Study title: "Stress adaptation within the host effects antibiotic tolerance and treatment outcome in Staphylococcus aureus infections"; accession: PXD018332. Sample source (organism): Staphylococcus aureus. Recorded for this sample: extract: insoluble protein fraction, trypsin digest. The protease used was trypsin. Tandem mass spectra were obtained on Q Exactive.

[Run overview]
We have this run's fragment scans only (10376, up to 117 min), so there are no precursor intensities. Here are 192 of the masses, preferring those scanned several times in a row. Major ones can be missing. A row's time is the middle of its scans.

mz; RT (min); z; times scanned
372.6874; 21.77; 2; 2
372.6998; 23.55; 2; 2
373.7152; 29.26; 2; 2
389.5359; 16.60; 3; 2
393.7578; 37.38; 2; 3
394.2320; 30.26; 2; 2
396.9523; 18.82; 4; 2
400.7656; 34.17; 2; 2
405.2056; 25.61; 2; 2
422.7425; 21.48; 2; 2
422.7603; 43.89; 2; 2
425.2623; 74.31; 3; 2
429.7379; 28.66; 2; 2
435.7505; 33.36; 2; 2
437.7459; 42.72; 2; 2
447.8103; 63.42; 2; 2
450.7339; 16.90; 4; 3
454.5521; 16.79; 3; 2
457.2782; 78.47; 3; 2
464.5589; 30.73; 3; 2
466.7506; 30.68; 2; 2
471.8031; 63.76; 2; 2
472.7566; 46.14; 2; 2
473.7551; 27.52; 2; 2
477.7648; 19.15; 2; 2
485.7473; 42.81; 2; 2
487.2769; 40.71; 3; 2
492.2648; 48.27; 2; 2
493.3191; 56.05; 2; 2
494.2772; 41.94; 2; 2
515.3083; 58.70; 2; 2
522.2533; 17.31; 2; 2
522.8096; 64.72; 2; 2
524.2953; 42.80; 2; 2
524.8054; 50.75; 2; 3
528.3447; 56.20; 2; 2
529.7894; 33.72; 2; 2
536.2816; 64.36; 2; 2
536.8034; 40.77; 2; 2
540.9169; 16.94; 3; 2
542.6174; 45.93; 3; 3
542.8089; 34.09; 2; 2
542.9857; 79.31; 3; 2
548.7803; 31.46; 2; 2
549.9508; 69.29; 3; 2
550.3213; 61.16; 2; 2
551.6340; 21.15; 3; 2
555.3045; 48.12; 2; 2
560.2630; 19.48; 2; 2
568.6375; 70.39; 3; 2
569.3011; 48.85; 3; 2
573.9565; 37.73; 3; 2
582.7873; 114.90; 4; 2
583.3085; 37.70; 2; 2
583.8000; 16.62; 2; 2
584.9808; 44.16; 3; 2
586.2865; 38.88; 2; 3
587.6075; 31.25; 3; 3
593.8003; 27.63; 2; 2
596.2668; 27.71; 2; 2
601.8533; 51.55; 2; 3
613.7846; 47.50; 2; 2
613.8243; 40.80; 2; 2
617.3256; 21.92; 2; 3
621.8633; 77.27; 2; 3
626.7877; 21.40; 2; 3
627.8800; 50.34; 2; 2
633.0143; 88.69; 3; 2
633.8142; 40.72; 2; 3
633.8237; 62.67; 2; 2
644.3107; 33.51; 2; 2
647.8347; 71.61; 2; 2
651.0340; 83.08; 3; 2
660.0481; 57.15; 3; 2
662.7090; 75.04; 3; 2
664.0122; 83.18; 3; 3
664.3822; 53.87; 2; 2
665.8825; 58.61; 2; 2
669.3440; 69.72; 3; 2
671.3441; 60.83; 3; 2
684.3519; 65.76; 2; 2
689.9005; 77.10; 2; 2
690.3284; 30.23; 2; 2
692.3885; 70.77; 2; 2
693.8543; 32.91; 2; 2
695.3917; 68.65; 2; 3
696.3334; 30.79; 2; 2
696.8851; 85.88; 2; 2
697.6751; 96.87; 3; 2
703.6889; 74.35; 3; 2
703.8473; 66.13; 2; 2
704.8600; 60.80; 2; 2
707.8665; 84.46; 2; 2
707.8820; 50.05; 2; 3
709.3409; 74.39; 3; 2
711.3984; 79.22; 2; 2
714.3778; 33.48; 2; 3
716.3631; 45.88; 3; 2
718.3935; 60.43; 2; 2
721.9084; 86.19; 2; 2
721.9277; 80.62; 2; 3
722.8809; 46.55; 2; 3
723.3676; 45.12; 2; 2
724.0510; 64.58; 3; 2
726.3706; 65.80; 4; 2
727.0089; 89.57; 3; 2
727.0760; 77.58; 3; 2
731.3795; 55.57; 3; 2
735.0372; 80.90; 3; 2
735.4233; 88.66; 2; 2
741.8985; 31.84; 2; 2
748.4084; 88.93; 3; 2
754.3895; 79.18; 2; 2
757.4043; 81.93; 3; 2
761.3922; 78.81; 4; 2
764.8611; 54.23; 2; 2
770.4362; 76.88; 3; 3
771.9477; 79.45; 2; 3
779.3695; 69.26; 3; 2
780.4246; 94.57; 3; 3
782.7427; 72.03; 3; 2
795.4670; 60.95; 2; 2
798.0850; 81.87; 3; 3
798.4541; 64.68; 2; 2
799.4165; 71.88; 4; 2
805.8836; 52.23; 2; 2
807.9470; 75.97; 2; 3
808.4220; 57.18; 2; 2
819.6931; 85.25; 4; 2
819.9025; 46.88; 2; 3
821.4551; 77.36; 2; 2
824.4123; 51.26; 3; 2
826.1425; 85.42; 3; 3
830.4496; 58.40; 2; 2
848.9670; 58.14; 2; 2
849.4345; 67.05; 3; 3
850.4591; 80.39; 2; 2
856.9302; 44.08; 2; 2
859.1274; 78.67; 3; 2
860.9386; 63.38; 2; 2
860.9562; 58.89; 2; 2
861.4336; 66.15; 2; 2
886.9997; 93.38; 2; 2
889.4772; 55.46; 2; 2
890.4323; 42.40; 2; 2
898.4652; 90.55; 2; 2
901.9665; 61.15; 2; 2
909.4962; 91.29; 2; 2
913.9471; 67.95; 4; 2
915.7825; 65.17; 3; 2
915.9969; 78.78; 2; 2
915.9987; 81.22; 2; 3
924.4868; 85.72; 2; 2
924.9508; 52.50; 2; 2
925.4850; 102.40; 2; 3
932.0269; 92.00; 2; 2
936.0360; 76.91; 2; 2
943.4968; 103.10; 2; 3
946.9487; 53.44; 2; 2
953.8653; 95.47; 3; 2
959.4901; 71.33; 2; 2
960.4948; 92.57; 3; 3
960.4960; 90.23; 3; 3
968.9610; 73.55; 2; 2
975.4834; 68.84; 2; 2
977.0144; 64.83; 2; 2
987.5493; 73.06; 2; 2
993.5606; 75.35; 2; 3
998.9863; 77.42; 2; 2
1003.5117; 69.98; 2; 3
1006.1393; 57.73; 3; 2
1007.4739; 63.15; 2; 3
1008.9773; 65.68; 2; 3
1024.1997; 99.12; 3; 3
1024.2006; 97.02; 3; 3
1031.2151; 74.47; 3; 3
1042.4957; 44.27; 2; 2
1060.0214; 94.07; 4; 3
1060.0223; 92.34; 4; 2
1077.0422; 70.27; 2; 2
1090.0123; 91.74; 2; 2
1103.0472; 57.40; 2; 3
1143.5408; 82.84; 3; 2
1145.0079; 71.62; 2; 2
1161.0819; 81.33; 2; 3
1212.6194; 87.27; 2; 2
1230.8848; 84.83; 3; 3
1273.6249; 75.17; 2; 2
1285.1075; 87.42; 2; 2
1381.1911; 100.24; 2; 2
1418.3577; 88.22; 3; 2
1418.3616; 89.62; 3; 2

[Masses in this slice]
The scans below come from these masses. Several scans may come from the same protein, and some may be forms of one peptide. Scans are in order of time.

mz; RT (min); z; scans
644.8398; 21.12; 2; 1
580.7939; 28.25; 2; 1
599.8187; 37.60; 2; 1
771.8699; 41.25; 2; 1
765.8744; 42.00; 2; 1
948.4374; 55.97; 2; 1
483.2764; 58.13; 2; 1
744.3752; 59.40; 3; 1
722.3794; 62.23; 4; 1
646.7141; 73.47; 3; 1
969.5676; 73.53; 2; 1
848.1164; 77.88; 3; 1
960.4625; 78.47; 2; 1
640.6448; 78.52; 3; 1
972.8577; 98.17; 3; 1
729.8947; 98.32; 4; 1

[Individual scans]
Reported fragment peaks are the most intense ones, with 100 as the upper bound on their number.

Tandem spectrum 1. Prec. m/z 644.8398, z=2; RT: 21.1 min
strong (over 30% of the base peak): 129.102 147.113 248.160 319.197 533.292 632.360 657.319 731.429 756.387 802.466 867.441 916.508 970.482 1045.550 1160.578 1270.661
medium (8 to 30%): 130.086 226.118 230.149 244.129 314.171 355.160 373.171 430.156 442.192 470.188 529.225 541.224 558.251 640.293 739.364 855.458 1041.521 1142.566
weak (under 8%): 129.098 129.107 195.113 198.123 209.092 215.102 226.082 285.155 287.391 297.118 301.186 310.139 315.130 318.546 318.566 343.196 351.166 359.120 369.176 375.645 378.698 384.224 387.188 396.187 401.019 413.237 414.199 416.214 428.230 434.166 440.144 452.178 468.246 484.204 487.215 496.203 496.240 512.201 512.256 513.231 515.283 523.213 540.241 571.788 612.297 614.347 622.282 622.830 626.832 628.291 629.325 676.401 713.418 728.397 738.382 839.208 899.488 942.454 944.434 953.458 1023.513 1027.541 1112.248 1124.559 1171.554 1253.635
Shortlist: {"KDENAVVVDATK": "99%"}
Source protein: UDP-N-acetylglucosamine 1-carboxyvinyltransferase 1 (murA1, Q931H5)
Annotated peaks: 1160.578 y11 | 632.360 y6 | 129.102 y1-H2O | 533.292 y5 | 731.429 y7 | 319.197 y3 | 657.319 b6 | 970.482 b9 | 1045.550 y10 | 756.387 b7 | 802.466 y8 | 916.508 y9 | 248.160 y2 | 147.113 y1 | 1142.566 b11 | 541.224 b5-NH3 | 640.293 b6-NH3 | 373.171 b3 | 855.458 b8 | 244.129 b2 | 1041.521 b10 | 470.188 b4-NH3 | 558.251 b5 | 226.118 b2-H2O | 430.156 int. DENA | 130.086 y1-NH3 | 355.160 b3-H2O | 230.149 y2-H2O | 739.364 b7-NH3 | 314.171 int. VVD | 1027.541 y10-H2O | 1124.559 b11-H2O | 215.102 int. VD | 899.488 y9-NH3 | 728.397 a7 | 487.215 b4 | 629.325 a6 | 315.130 int. ENA | 378.698 b7 2+ | 540.241 b5-H2O | 359.120 int. DEN | 285.155 int. NAV | 515.283 y5-H2O | 614.347 y6-H2O | 713.418 y7-H2O | 416.214 y4-H2O | 387.188 int. VDAT | 301.186 y3-H2O | 384.224 int. NAVV | 413.237 int. VVVD | 571.788 b11 2+ | 428.230 b8 2+ | 953.458 b9-NH3 | 414.199 int. ENAV | 738.382 b7-H2O | 1023.513 b10-H2O | 512.256 b10-H2O 2+ | 297.118 int. ENA-H2O

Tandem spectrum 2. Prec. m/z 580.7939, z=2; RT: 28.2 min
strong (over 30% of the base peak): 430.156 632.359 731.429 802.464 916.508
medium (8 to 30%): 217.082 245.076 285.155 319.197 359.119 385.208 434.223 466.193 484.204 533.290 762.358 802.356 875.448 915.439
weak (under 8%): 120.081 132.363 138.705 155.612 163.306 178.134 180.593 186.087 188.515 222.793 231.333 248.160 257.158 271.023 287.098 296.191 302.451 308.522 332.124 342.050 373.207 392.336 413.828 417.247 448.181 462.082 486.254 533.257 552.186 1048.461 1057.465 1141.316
Compared with scan 1, this peptide measures about 128.09 Da lighter. Recurring here: that scan's y2, y3, y5, y6, y7, y8 and y9. Shifted by that mass: that scan's b3 to 245.076 (b2 here), b4 to 359.119 (b3 here), b5 to 430.156 (b4 here).
Shortlist: {"DENAVVVDATK": "99%"}
Source protein: UDP-N-acetylglucosamine 1-carboxyvinyltransferase 1 (murA1, Q931H5)
Annotated peaks: 632.359 y6 | 731.429 y7 | 802.464 y8 | 916.508 y9 | 430.156 b4 | 533.290 y5 | 359.119 b3 | 245.076 b2 | 217.082 a2 | 434.223 y4 | 385.208 int. VVDA | 319.197 y3 | 285.155 int. NAV | 248.160 y2 | 186.087 int. NA

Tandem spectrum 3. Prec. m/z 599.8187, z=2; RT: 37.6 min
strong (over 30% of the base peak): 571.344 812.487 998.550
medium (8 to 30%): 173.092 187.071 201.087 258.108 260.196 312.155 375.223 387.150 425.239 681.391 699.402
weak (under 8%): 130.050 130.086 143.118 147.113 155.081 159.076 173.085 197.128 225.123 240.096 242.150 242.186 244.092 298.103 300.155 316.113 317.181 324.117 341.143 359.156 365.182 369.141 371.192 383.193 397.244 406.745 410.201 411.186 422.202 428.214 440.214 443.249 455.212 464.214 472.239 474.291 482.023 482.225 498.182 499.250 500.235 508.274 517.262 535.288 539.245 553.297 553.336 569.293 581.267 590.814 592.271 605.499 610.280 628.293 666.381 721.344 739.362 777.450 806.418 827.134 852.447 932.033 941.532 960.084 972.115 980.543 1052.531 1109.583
Shortlist: {"AEGELQPVDIK": "99%"}
Source protein: UDP-N-acetylglucosamine 1-carboxyvinyltransferase 1 (murA1, Q931H5)
Annotated peaks: 571.344 y5 | 998.550 y9 | 812.487 y7 | 173.092 a2 | 201.087 b2 | 312.155 int. PVD | 260.196 y2 | 699.402 y6 | 681.391 y6-H2O | 375.223 y3 | 258.108 b3 | 387.150 b4 | 425.239 int. PVDI | 187.071 int. EG | 300.155 int. GEL | 242.150 int. LQ | 369.141 b4-H2O | 941.532 y8 | 428.214 int. GELQ | 147.113 y1 | 628.293 b6 | 500.235 b5 | 298.103 int. EGE-H2O | 359.156 a4 | 472.239 a5 | 474.291 y4 | 371.192 int. ELQ | 1109.583 y10-H2O | 610.280 b6-H2O | 553.336 y5-H2O | 197.128 int. PV | 316.113 int. EGE | 159.076 int. EG-CO | 980.543 y9-H2O | 482.225 b5-H2O | 242.186 y2-H2O | 1052.531 b10 | 130.086 y1-NH3 | 590.814 precursor-H2O 2+ | 440.214 int. QPVD | 406.745 y7 2+ | 240.096 b3-H2O

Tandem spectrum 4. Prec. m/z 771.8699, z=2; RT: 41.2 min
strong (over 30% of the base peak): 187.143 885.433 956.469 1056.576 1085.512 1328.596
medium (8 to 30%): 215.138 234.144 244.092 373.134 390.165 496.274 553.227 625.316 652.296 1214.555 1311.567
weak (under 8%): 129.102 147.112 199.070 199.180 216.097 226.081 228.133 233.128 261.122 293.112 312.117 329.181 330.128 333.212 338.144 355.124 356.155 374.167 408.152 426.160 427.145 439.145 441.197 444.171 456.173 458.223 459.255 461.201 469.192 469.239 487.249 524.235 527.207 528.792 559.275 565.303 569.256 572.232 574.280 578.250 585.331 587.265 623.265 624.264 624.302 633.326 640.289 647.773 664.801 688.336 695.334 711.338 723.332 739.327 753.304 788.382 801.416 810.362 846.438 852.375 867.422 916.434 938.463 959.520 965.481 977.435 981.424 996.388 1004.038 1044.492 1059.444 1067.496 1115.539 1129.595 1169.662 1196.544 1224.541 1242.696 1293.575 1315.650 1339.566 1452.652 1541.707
Shortlist: {"TLNEEAPYEYVSK": "99%"}
Source protein: UDP-N-acetylglucosamine 1-carboxyvinyltransferase 1 (murA1, Q931H5)
Annotated peaks: 885.433 y7 | 956.469 y8 | 187.143 a2 | 1085.512 y9 | 1328.596 y11 | 1214.555 y10 | 244.092 int. NE | 215.138 b2 | 390.165 int. PYE | 496.274 y4 | 553.227 int. PYEY | 373.134 int. NEE | 652.296 int. PYEYV | 234.144 y2 | 625.316 y5 | 1311.567 y11-NH3 | 329.181 b3 | 458.223 b4 | 1067.496 y9-H2O | 333.212 y3 | 444.171 int. NEEA | 226.081 int. NE-H2O | 216.097 int. NE-CO | 461.201 int. EAPY | 867.422 y7-H2O | 788.382 y6 | 355.124 int. NEE-H2O | 441.197 b4-NH3 | 1196.544 y10-H2O | 233.128 int. PY-CO | 640.289 b6-H2O | 228.133 int. LN | 938.463 y8-H2O | 261.122 int. PY | 739.327 int. PYEYVS | 456.173 int. YEY | 587.265 b5 | 293.112 int. YE | 569.256 b5-H2O | 330.128 int. EEA | 312.117 int. EEA-H2O | 129.102 y1-H2O | 147.112 y1 | 664.801 y11 2+

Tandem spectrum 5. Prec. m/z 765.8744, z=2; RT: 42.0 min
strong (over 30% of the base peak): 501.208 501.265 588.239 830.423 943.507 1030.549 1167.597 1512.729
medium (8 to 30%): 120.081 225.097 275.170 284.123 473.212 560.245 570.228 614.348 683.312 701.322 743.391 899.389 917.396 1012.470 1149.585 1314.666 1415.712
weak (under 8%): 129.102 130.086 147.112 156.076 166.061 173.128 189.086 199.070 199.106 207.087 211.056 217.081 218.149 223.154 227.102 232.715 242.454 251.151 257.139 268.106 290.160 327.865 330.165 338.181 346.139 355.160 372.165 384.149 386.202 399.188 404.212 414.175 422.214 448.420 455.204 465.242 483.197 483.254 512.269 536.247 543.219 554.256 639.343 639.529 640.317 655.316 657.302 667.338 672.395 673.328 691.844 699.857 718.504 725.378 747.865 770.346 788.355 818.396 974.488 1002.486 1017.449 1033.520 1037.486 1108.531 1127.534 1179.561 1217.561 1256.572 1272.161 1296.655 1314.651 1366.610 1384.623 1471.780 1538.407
Shortlist: {"DTFHSISELPEGAK": "99%"}
Source protein: Type II NADH:quinone oxidoreductase (yjlD, A0AB72YRR8)
Annotated peaks: 1167.597 y11 | 501.265 y5 | 830.423 y8 | 943.507 y9 | 588.239 b5 | 501.208 b4 | 614.348 y6 | 683.312 b6-H2O | 917.396 b8 | 275.170 y3 | 473.212 a4 | 1149.585 y11-H2O | 899.389 b8-H2O | 1314.666 y12 | 570.228 b5-H2O | 1415.712 y13 | 701.322 b6 | 284.123 int. PEG | 120.081 F immonium | 225.097 int. HS | 743.391 y7 | 560.245 a5 | 1012.470 b9-H2O | 788.355 b7 | 355.160 int. PEGA | 147.112 y1 | 346.139 b3-H2O | 404.212 y4 | 1256.572 b11 | 483.254 y5-H2O | 129.102 y1-H2O | 1296.655 y12-H2O | 770.346 b7-H2O | 130.086 y1-NH3 | 218.149 y2 | 483.197 b4-H2O | 372.165 int. FHS | 227.102 int. PE | 217.081 b2 | 338.181 int. HSI | 673.328 a6 | 1384.623 b13 | 199.070 b2-H2O | 207.087 int. HS-H2O | 386.202 y4-H2O | 1127.534 b10 | 725.378 y7-H2O | 189.086 a2 | 330.165 int. ISE | 657.302 b12 2+ | 199.106 int. PE-CO

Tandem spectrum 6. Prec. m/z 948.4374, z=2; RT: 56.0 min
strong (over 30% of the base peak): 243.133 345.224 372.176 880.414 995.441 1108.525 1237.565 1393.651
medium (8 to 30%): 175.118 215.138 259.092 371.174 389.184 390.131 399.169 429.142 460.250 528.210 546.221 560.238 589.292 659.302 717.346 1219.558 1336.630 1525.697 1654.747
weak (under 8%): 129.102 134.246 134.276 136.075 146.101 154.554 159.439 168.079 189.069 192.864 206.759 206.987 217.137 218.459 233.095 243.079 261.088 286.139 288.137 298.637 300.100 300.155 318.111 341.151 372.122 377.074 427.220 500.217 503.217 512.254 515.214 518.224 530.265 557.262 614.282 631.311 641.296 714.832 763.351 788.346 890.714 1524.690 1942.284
Shortlist: {"LEEMGVELDYQEDGIR": "99%"}
Source protein: UDP-N-acetylglucosamine 1-carboxyvinyltransferase 1 (murA1, Q931H5)
Annotated peaks: 1237.565 y10 | 995.441 y8 | 880.414 y7 | 1108.525 y9 | 243.133 b2 | 372.176 b3 | 345.224 y3 | 1393.651 y12 | 215.138 a2 | 1336.630 y11 | 717.346 y6 | 589.292 y5 | 460.250 y4 | 1219.558 y10-H2O | 175.118 y1 | 390.131 int. EEM | 659.302 b6 | 259.092 int. EE | 560.238 b5 | 1524.690 y13 | 318.111 int. EMG | 286.139 int. GVE | 788.346 b7 | 503.217 b4 | 288.137 int. MGV | 631.311 a6 | 243.079 int. EM-H2O | 136.075 Y immonium | 372.122 int. EEM-H2O | 189.069 int. MG | 641.296 b6-H2O | 300.100 int. EMG-H2O | 261.088 int. EM | 233.095 int. EM-CO

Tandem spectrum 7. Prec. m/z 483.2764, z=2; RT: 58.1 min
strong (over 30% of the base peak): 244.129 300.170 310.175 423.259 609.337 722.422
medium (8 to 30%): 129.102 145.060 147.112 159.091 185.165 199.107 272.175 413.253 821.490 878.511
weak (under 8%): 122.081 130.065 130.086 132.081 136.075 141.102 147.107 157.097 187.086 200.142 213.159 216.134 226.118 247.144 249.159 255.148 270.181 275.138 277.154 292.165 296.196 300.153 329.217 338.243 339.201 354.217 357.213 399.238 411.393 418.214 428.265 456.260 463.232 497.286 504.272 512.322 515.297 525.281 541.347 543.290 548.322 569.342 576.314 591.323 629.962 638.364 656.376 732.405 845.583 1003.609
Shortlist: {"SGVLWLYK": "99%"}
Source protein: Type II NADH:quinone oxidoreductase (yjlD, A0AB72YRR8)
Annotated peaks: 722.422 y5 | 609.337 y4 | 310.175 y2 | 300.170 int. LW | 423.259 y3 | 244.129 b3 | 413.253 int. LWL | 821.490 y6 | 878.511 y7 | 272.175 int. LW-CO | 147.112 y1 | 145.060 b2 | 129.102 y1-H2O | 185.165 int. VL-CO | 159.091 W immonium | 399.238 int. VLW | 463.232 int. WLY | 130.086 y1-NH3 | 249.159 int. LY-CO | 292.165 y2-H2O | 543.290 b5 | 136.075 Y immonium | 357.213 b4 | 270.181 int. GVL | 213.159 int. VL | 515.297 a5 | 277.154 int. LY | 157.097 int. GV | 512.322 int. VLWL | 216.134 a3 | 456.260 int. GVLW | 525.281 b5-H2O | 656.376 b6 | 226.118 b3-H2O | 339.201 b4-H2O | 576.314 int. LWLY | 329.217 a4 | 591.323 y4-H2O | 638.364 b6-H2O

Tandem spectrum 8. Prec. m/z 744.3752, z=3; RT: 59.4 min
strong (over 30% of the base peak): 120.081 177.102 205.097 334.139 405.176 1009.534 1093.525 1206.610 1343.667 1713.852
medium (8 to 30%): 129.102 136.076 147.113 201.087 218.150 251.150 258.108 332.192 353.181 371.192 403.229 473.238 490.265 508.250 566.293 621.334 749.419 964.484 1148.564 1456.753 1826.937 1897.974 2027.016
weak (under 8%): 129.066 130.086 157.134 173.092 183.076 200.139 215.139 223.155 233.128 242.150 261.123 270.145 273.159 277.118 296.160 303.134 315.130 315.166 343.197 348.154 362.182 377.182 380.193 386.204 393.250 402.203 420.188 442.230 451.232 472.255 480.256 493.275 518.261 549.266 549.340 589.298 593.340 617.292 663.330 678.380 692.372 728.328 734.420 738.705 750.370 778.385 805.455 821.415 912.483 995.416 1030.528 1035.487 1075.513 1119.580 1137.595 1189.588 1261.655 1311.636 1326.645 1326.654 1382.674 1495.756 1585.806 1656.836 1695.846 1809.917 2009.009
Shortlist: {"GFEALGAEIHLENGNIYANAK": "99%"}
Source protein: UDP-N-acetylglucosamine 1-carboxyvinyltransferase 1 (murA1, Q931H5)
Annotated peaks: 177.102 a2 | 1713.852 y16 | 205.097 b2 | 1343.667 y12 | 334.139 b3 | 120.081 F immonium | 405.176 b4 | 1093.525 y10 | 1206.610 y11 | 1826.937 y17 | 566.293 y5 | 1897.974 y18 | 964.484 y9 | 1456.753 y13 | 403.229 y4 | 332.192 y3 | 258.108 int. GAE | 251.150 int. IH | 201.087 int. EA | 218.150 y2 | 490.265 a5 | 2027.016 y19 | 136.076 Y immonium | 371.192 int. EALG | 129.102 y1-H2O | 147.113 y1 | 315.166 y3-NH3 | 1656.836 y15 | 2009.009 y19-H2O | 1326.645 y12-NH3 | 348.154 int. FEA | 1695.846 y16-H2O | 242.150 int. ALG | 518.261 b5 | 1585.806 y14 | 738.705 precursor-NH3 3+ | 277.118 int. FE | 173.092 int. EA-CO | 1809.917 y17-NH3 | 380.193 int. EIH | 1075.513 y10-H2O | 549.266 y5-NH3 | 386.204 y4-NH3 | 223.155 int. IH-CO | 1189.588 y11-NH3 | 362.182 int. EIH-H2O | 200.139 y2-H2O | 493.275 int. EIHL | 420.188 int. YANA | 130.086 y1-NH3 | 377.182 a4 | 451.232 int. AEIH | 129.066 int. GA | 183.076 int. EA-H2O | 663.330 y12-H2O 2+
Probable second peptide in the scan: LTDMGYQEGVQPYAEGVFVK, 3+, precursor 744.36. Ions: 215.139 b2 | 393.250 y3 | 549.340 y5 | 678.380 y6 | 749.419 y7 | 912.483 y8 | 995.416 b9 | 1009.534 y9 | 1137.595 y10

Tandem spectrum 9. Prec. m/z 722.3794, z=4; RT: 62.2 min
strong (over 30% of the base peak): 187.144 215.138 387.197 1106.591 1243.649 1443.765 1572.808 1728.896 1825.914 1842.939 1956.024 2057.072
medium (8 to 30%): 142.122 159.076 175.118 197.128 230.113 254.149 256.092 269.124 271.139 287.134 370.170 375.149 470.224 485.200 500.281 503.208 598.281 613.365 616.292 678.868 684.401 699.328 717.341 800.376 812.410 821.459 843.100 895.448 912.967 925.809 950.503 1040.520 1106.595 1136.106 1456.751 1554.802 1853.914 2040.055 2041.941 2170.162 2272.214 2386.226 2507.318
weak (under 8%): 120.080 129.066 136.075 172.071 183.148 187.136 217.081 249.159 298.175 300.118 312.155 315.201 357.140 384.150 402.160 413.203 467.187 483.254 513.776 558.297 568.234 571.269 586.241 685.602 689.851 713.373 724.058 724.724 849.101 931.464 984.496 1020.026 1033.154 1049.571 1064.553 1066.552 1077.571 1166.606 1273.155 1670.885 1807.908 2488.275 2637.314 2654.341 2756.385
Shortlist: {"ITGAGTDTITINGVESLHGVEHAIIPDR": "99%"}
Source protein: UDP-N-acetylglucosamine 1-carboxyvinyltransferase 1 (murA1, Q931H5)
Annotated peaks: 1842.939 y17 | 2057.072 y19 | 187.144 a2 | 387.197 y3 | 1728.896 y16 | 1572.808 y14 | 1243.649 y11 | 215.138 b2 | 1825.914 y17-NH3 | 1443.765 y13 | 1956.024 y18 | 699.328 b8-H2O | 254.149 b3-H2O | 175.118 y1 | 821.459 y7 | 613.365 y5 | 684.401 y6 | 2170.162 y20 | 500.281 y4 | 2040.055 y19-NH3 | 950.503 y8 | 370.170 y3-NH3 | 1554.802 y14-H2O | 717.341 b8 | 812.410 b9-H2O | 159.076 int. TG | 197.128 b2-H2O | 598.281 b7-H2O | 2386.226 y22 | 230.113 int. TGA | 616.292 b7 | 375.149 int. GTDT | 1106.595 y10 | 271.139 int. NGV | 1136.106 y21 2+ | 678.868 y12 2+ | 287.134 int. TGAG | 912.967 y17-H2O 2+ | 1049.571 y9 | 2756.385 y27-NH3 | 172.071 int. NG | 1020.026 y19-H2O 2+ | 483.254 b6-H2O | 217.081 int. TD | 724.058 y20 3+ | 931.464 b10 | 2654.341 y26-H2O | 129.066 int. GA

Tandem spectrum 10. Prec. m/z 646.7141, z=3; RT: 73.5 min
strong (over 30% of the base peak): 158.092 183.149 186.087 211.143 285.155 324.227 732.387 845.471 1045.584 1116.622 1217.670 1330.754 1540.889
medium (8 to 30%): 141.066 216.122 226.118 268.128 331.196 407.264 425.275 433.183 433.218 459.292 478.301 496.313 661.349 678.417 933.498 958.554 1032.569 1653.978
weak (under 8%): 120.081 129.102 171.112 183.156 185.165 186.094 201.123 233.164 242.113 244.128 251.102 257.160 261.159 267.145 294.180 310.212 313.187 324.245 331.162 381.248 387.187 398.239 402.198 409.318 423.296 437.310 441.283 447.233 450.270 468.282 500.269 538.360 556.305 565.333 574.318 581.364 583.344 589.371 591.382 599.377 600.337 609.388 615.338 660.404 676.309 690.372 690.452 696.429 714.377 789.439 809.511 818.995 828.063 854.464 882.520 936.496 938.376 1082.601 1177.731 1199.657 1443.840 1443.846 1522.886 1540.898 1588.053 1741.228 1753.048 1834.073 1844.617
Shortlist: {"NAVLPILTASLLASDKPSK": "99%"}
Source protein: UDP-N-acetylglucosamine 1-carboxyvinyltransferase 1 (murA1, Q931H5)
Annotated peaks: 285.155 b3 | 1217.670 y12 | 1330.754 y13 | 1045.584 y10 | 845.471 y8 | 186.087 b2 | 732.387 y7 | 158.092 a2 | 1116.622 y11 | 211.143 int. LP | 324.227 int. LPI | 183.149 int. LP-CO | 459.292 y4 | 331.196 y3 | 1653.978 y16 | 661.349 y6 | 958.554 y9 | 268.128 b3-NH3 | 425.275 int. PILT | 496.313 int. PILTA | 1540.898 y15 | 257.160 a3 | 574.318 y5 | 1522.886 y15-H2O | 1753.048 y17 | 1443.840 y14 | 583.344 int. PILTAS | 310.212 int. VLP | 398.239 b4 | 267.145 b3-H2O | 313.187 y3-H2O | 201.123 int. SL | 129.102 y1-H2O | 1199.657 y12-H2O | 437.310 int. LPIL | 423.296 int. VLPI | 714.377 y7-H2O | 171.112 int. AV | 402.198 int. ASDK | 441.283 y4-H2O | 331.162 int. SDK | 244.128 int. DK | 381.248 int. AVLP | 387.187 int. LASD | 556.305 y5-H2O | 600.337 y12-H2O 2+

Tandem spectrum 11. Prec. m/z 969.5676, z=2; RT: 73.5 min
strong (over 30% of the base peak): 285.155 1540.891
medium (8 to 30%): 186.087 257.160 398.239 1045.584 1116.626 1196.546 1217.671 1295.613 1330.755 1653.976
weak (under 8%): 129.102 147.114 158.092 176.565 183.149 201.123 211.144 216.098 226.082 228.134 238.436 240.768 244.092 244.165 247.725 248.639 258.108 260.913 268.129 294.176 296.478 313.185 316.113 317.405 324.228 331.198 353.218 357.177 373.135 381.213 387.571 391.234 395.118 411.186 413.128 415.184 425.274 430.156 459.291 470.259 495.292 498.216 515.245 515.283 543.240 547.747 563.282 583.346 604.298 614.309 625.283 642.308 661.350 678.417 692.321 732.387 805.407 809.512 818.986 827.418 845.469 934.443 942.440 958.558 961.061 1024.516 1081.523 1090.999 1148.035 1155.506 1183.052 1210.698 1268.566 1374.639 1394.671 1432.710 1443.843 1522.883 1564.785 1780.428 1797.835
Same neutral mass as scan 10, in a different charge state and at about the same time. Recurring here: scan 10's y9, y10, y11, y12, y13, y14, y15 and y16.
Shortlist: {"NAVLPILTASLLASDKPSK": "99%"}
Source protein: UDP-N-acetylglucosamine 1-carboxyvinyltransferase 1 (murA1, Q931H5)
Annotated peaks: 1540.891 y15 | 285.155 b3 | 1653.976 y16 | 1217.671 y12 | 1330.755 y13 | 186.087 b2 | 1045.584 y10 | 257.160 a3 | 1116.626 y11 | 398.239 b4 | 845.469 y8 | 732.387 y7 | 459.291 y4 | 1443.843 y14 | 661.350 y6 | 331.198 y3 | 961.061 precursor-NH3 2+ | 324.228 int. LPI | 958.558 y9 | 495.292 b5 | 211.144 int. LP | 158.092 a2 | 583.346 int. PILTAS | 183.149 int. LP-CO | 1522.883 y15-H2O | 818.986 y16-NH3 2+ | 425.274 int. PILT | 381.213 b4-NH3 | 268.129 b3-NH3 | 201.123 int. SL | 313.185 y3-H2O | 129.102 y1-H2O | 147.114 y1
Probable second peptide in the scan: NEEGLVVDFEIEGDFPK, 2+, precursor 968.96. Ions: 244.092 b2 | 244.165 y2 | 373.135 b3 | 391.234 y3 | 430.156 b4 | 543.240 b5 | 563.282 y5 | 642.308 b6 | 692.321 y6 | 805.407 y7 | 1081.523 y9 | 1196.546 y10 | 1295.613 y11 | 1374.639 b12 | 1564.785 y14

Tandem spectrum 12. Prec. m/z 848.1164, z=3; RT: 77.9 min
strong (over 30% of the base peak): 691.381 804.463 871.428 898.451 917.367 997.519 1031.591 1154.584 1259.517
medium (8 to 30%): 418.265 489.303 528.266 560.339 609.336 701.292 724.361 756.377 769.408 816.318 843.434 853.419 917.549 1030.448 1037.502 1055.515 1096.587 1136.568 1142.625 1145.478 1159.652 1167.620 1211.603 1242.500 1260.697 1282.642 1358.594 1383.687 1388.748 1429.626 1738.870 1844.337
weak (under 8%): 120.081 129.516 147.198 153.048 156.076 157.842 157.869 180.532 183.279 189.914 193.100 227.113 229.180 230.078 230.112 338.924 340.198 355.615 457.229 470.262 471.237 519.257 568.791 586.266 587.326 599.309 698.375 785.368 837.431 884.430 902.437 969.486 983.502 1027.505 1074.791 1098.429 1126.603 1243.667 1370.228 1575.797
Shortlist: {"GTSIHLDFPSVGATQNIIMAASLAK": "99%"}
Source protein: UDP-N-acetylglucosamine 1-carboxyvinyltransferase 1 (murA1, Q931H5)
Annotated peaks: 804.463 y8 | 691.381 y7 | 1031.591 y10 | 871.428 b8 | 1154.584 b11 | 1159.652 y11 | 917.549 y9 | 1037.502 b10-H2O | 1136.568 b11-H2O | 853.419 b8-H2O | 1388.748 y14 | 1282.642 b13 | 724.361 b7 | 1055.515 b10 | 1260.697 y12 | 560.339 y6 | 1142.625 y11-NH3 | 418.265 y4 | 1211.603 b12 | 1383.687 b14 | 489.303 y5 | 843.434 a8 | 756.377 b15 2+ | 1738.870 b17 | 528.266 b10 2+ | 609.336 b6 | 1243.667 y12-NH3 | 519.257 b10-H2O 2+ | 568.791 b11-H2O 2+ | 230.112 int. TQ | 120.081 F immonium

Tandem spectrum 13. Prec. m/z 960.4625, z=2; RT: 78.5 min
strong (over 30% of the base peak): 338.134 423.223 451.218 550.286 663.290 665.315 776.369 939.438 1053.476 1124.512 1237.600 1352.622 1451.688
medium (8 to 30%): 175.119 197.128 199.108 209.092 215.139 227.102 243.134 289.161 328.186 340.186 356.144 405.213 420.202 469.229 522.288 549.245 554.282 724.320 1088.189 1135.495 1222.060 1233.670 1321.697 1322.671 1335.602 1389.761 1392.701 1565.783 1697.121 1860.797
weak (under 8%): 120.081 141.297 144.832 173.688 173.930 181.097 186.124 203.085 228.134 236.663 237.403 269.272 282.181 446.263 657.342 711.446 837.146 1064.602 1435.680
Shortlist: {"EPEIVDLANYINEMGGR": "99%"}
Source protein: UDP-N-acetylglucosamine 1-carboxyvinyltransferase 1 (murA1, Q931H5)
Annotated peaks: 1124.512 y10 | 338.134 b3-H2O | 1352.622 y12 | 1053.476 y9 | 451.218 b4-H2O | 550.286 b5-H2O | 1451.688 y13 | 1237.600 y11 | 939.438 y8 | 776.369 y7 | 665.315 b6-H2O | 663.290 y6 | 420.202 y4 | 1335.602 y12-NH3 | 215.139 int. EI-CO | 469.229 b4 | 356.144 b3 | 227.102 b2 | 289.161 y3 | 554.282 int. PEIVD | 209.092 b2-H2O | 549.245 y5 | 340.186 int. PEI | 328.186 int. IVD | 199.108 a2 | 175.119 y1 | 243.134 int. EI | 228.134 int. IN

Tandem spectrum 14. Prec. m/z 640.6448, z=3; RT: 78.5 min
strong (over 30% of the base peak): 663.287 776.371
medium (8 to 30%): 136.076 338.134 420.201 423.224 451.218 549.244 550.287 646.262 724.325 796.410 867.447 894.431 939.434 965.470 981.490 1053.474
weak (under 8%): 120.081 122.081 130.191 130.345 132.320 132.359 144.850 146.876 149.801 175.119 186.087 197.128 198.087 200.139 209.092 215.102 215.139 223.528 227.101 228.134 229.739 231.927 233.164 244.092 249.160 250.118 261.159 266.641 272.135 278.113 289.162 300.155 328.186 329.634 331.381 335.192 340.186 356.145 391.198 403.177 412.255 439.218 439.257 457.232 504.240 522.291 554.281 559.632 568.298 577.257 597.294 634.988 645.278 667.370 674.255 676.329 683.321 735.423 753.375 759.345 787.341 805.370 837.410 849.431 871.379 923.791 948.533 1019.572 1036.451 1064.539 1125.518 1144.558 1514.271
The same neutral mass as scan 13, at another charge and at about the same time. Recurring here: that scan's y1, y3, y4, y5, y6, y7, y8 and y9.
Shortlist: {"EPEIVDLANYINEMGGR": "99%"}
Source protein: UDP-N-acetylglucosamine 1-carboxyvinyltransferase 1 (murA1, Q931H5)
Annotated peaks: 663.287 y6 | 776.371 y7 | 136.076 Y immonium | 420.201 y4 | 939.434 y8 | 338.134 b3-H2O | 549.244 y5 | 451.218 b4-H2O | 981.490 b9 | 550.287 b5-H2O | 646.262 y6-NH3 | 1053.474 y9 | 867.447 b8 | 796.410 b7 | 289.162 y3 | 200.139 int. IN-CO | 328.186 int. IVD | 554.281 int. PEIVD | 439.257 int. PEIV | 340.186 int. PEI | 683.321 b6 | 759.345 y7-NH3 | 1036.451 y9-NH3 | 186.087 int. AN | 1144.558 b10 | 228.134 int. IN | 209.092 b2-H2O | 568.298 b5 | 244.092 int. NE | 849.431 b8-H2O | 300.155 int. DLA | 250.118 int. NY-CO | 645.278 y6-H2O | 403.177 y4-NH3 | 391.198 int. NYI | 667.370 int. PEIVDL | 175.119 y1 | 356.145 b3 | 227.101 b2 | 457.232 int. EIVD | 272.135 y3-NH3 | 278.113 int. NY | 215.102 int. VD

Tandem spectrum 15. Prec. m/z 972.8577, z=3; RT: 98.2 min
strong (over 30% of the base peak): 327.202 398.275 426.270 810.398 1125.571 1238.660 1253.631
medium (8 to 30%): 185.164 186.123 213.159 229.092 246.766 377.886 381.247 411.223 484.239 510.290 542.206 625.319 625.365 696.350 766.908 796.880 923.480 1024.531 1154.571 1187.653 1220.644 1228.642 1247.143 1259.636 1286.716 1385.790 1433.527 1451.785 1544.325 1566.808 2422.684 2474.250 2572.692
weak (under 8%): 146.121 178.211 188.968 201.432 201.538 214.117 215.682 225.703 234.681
Shortlist: {"LVNVPALSDVETINNVLTTLNADVTYK": "99%"}
Source protein: UDP-N-acetylglucosamine 1-carboxyvinyltransferase 1 (murA1, Q931H5)
Annotated peaks: 1238.660 b12 | 327.202 b3 | 1125.571 y10 | 398.275 a4 | 810.398 y7 | 426.270 b4 | 923.480 y8 | 1024.531 y9 | 411.223 y3 | 186.123 int. VN-CO | 185.164 a2 | 696.350 y6 | 213.159 b2 | 510.290 y4 | 2474.250 y23-NH3 | 1451.785 y13 | 625.319 y5 | 1220.644 b12-H2O | 229.092 int. NN | 484.239 int. PALSD | 381.247 int. VPAL | 214.117 int. VN

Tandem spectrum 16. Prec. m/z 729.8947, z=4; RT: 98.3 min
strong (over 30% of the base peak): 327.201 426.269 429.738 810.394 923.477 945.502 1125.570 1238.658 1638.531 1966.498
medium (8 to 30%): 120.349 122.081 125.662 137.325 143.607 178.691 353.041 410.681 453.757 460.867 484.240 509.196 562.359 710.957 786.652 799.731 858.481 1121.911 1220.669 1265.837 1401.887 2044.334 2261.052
The same neutral mass as scan 15, at another charge and at about the same time. Shared peaks include that scan's b3, b4, b12, y7, y8 and y10.
Shortlist: {"LVNVPALSDVETINNVLTTLNADVTYK": "60%", "none of these": "40%"}
Source protein: UDP-N-acetylglucosamine 1-carboxyvinyltransferase 1 (murA1, Q931H5), if the peptide is right
Annotated peaks: 810.394 y7 | 327.201 b3 | 1238.658 b12 | 1125.570 y10 | 923.477 y8 | 426.269 b4 | 484.240 int. PALSD

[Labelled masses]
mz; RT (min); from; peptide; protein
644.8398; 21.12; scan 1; KDENAVVVDATK; murA1
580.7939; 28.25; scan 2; DENAVVVDATK; murA1
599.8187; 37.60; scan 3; AEGELQPVDIK; murA1
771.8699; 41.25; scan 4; TLNEEAPYEYVSK; murA1
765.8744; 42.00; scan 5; DTFHSISELPEGAK; yjlD
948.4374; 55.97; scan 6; LEEMGVELDYQEDGIR; murA1
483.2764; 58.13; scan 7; SGVLWLYK; yjlD
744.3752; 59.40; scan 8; GFEALGAEIHLENGNIYANAK; murA1
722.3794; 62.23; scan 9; ITGAGTDTITINGVESLHGVEHAIIPDR; murA1
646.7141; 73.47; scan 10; NAVLPILTASLLASDKPSK; murA1
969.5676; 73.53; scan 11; NAVLPILTASLLASDKPSK; murA1
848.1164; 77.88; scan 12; GTSIHLDFPSVGATQNIIMAASLAK; murA1
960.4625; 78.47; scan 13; EPEIVDLANYINEMGGR; murA1
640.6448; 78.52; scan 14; EPEIVDLANYINEMGGR; murA1
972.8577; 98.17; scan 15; LVNVPALSDVETINNVLTTLNADVTYK; murA1
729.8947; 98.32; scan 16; LVNVPALSDVETINNVLTTLNADVTYK (uncertain); murA1, if the peptide is right

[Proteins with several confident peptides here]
- Scans 1, 2, 3, 4, 6, 8, 9, 10, 11, 12, 13, 14 and 15: 11 peptides of UDP-N-acetylglucosamine 1-carboxyvinyltransferase 1 (murA1, Q931H5). These scans cover residues 23-93, 132-152, 157-181, 192-236, 270-285 and 288-298 of its 421 residues. Scan 16 may belong here too.
- Scans 5 and 7: 2 peptides of Type II NADH:quinone oxidoreductase (yjlD, A0AB72YRR8). These scans cover residues 129-142 and 343-350 of its 354 residues.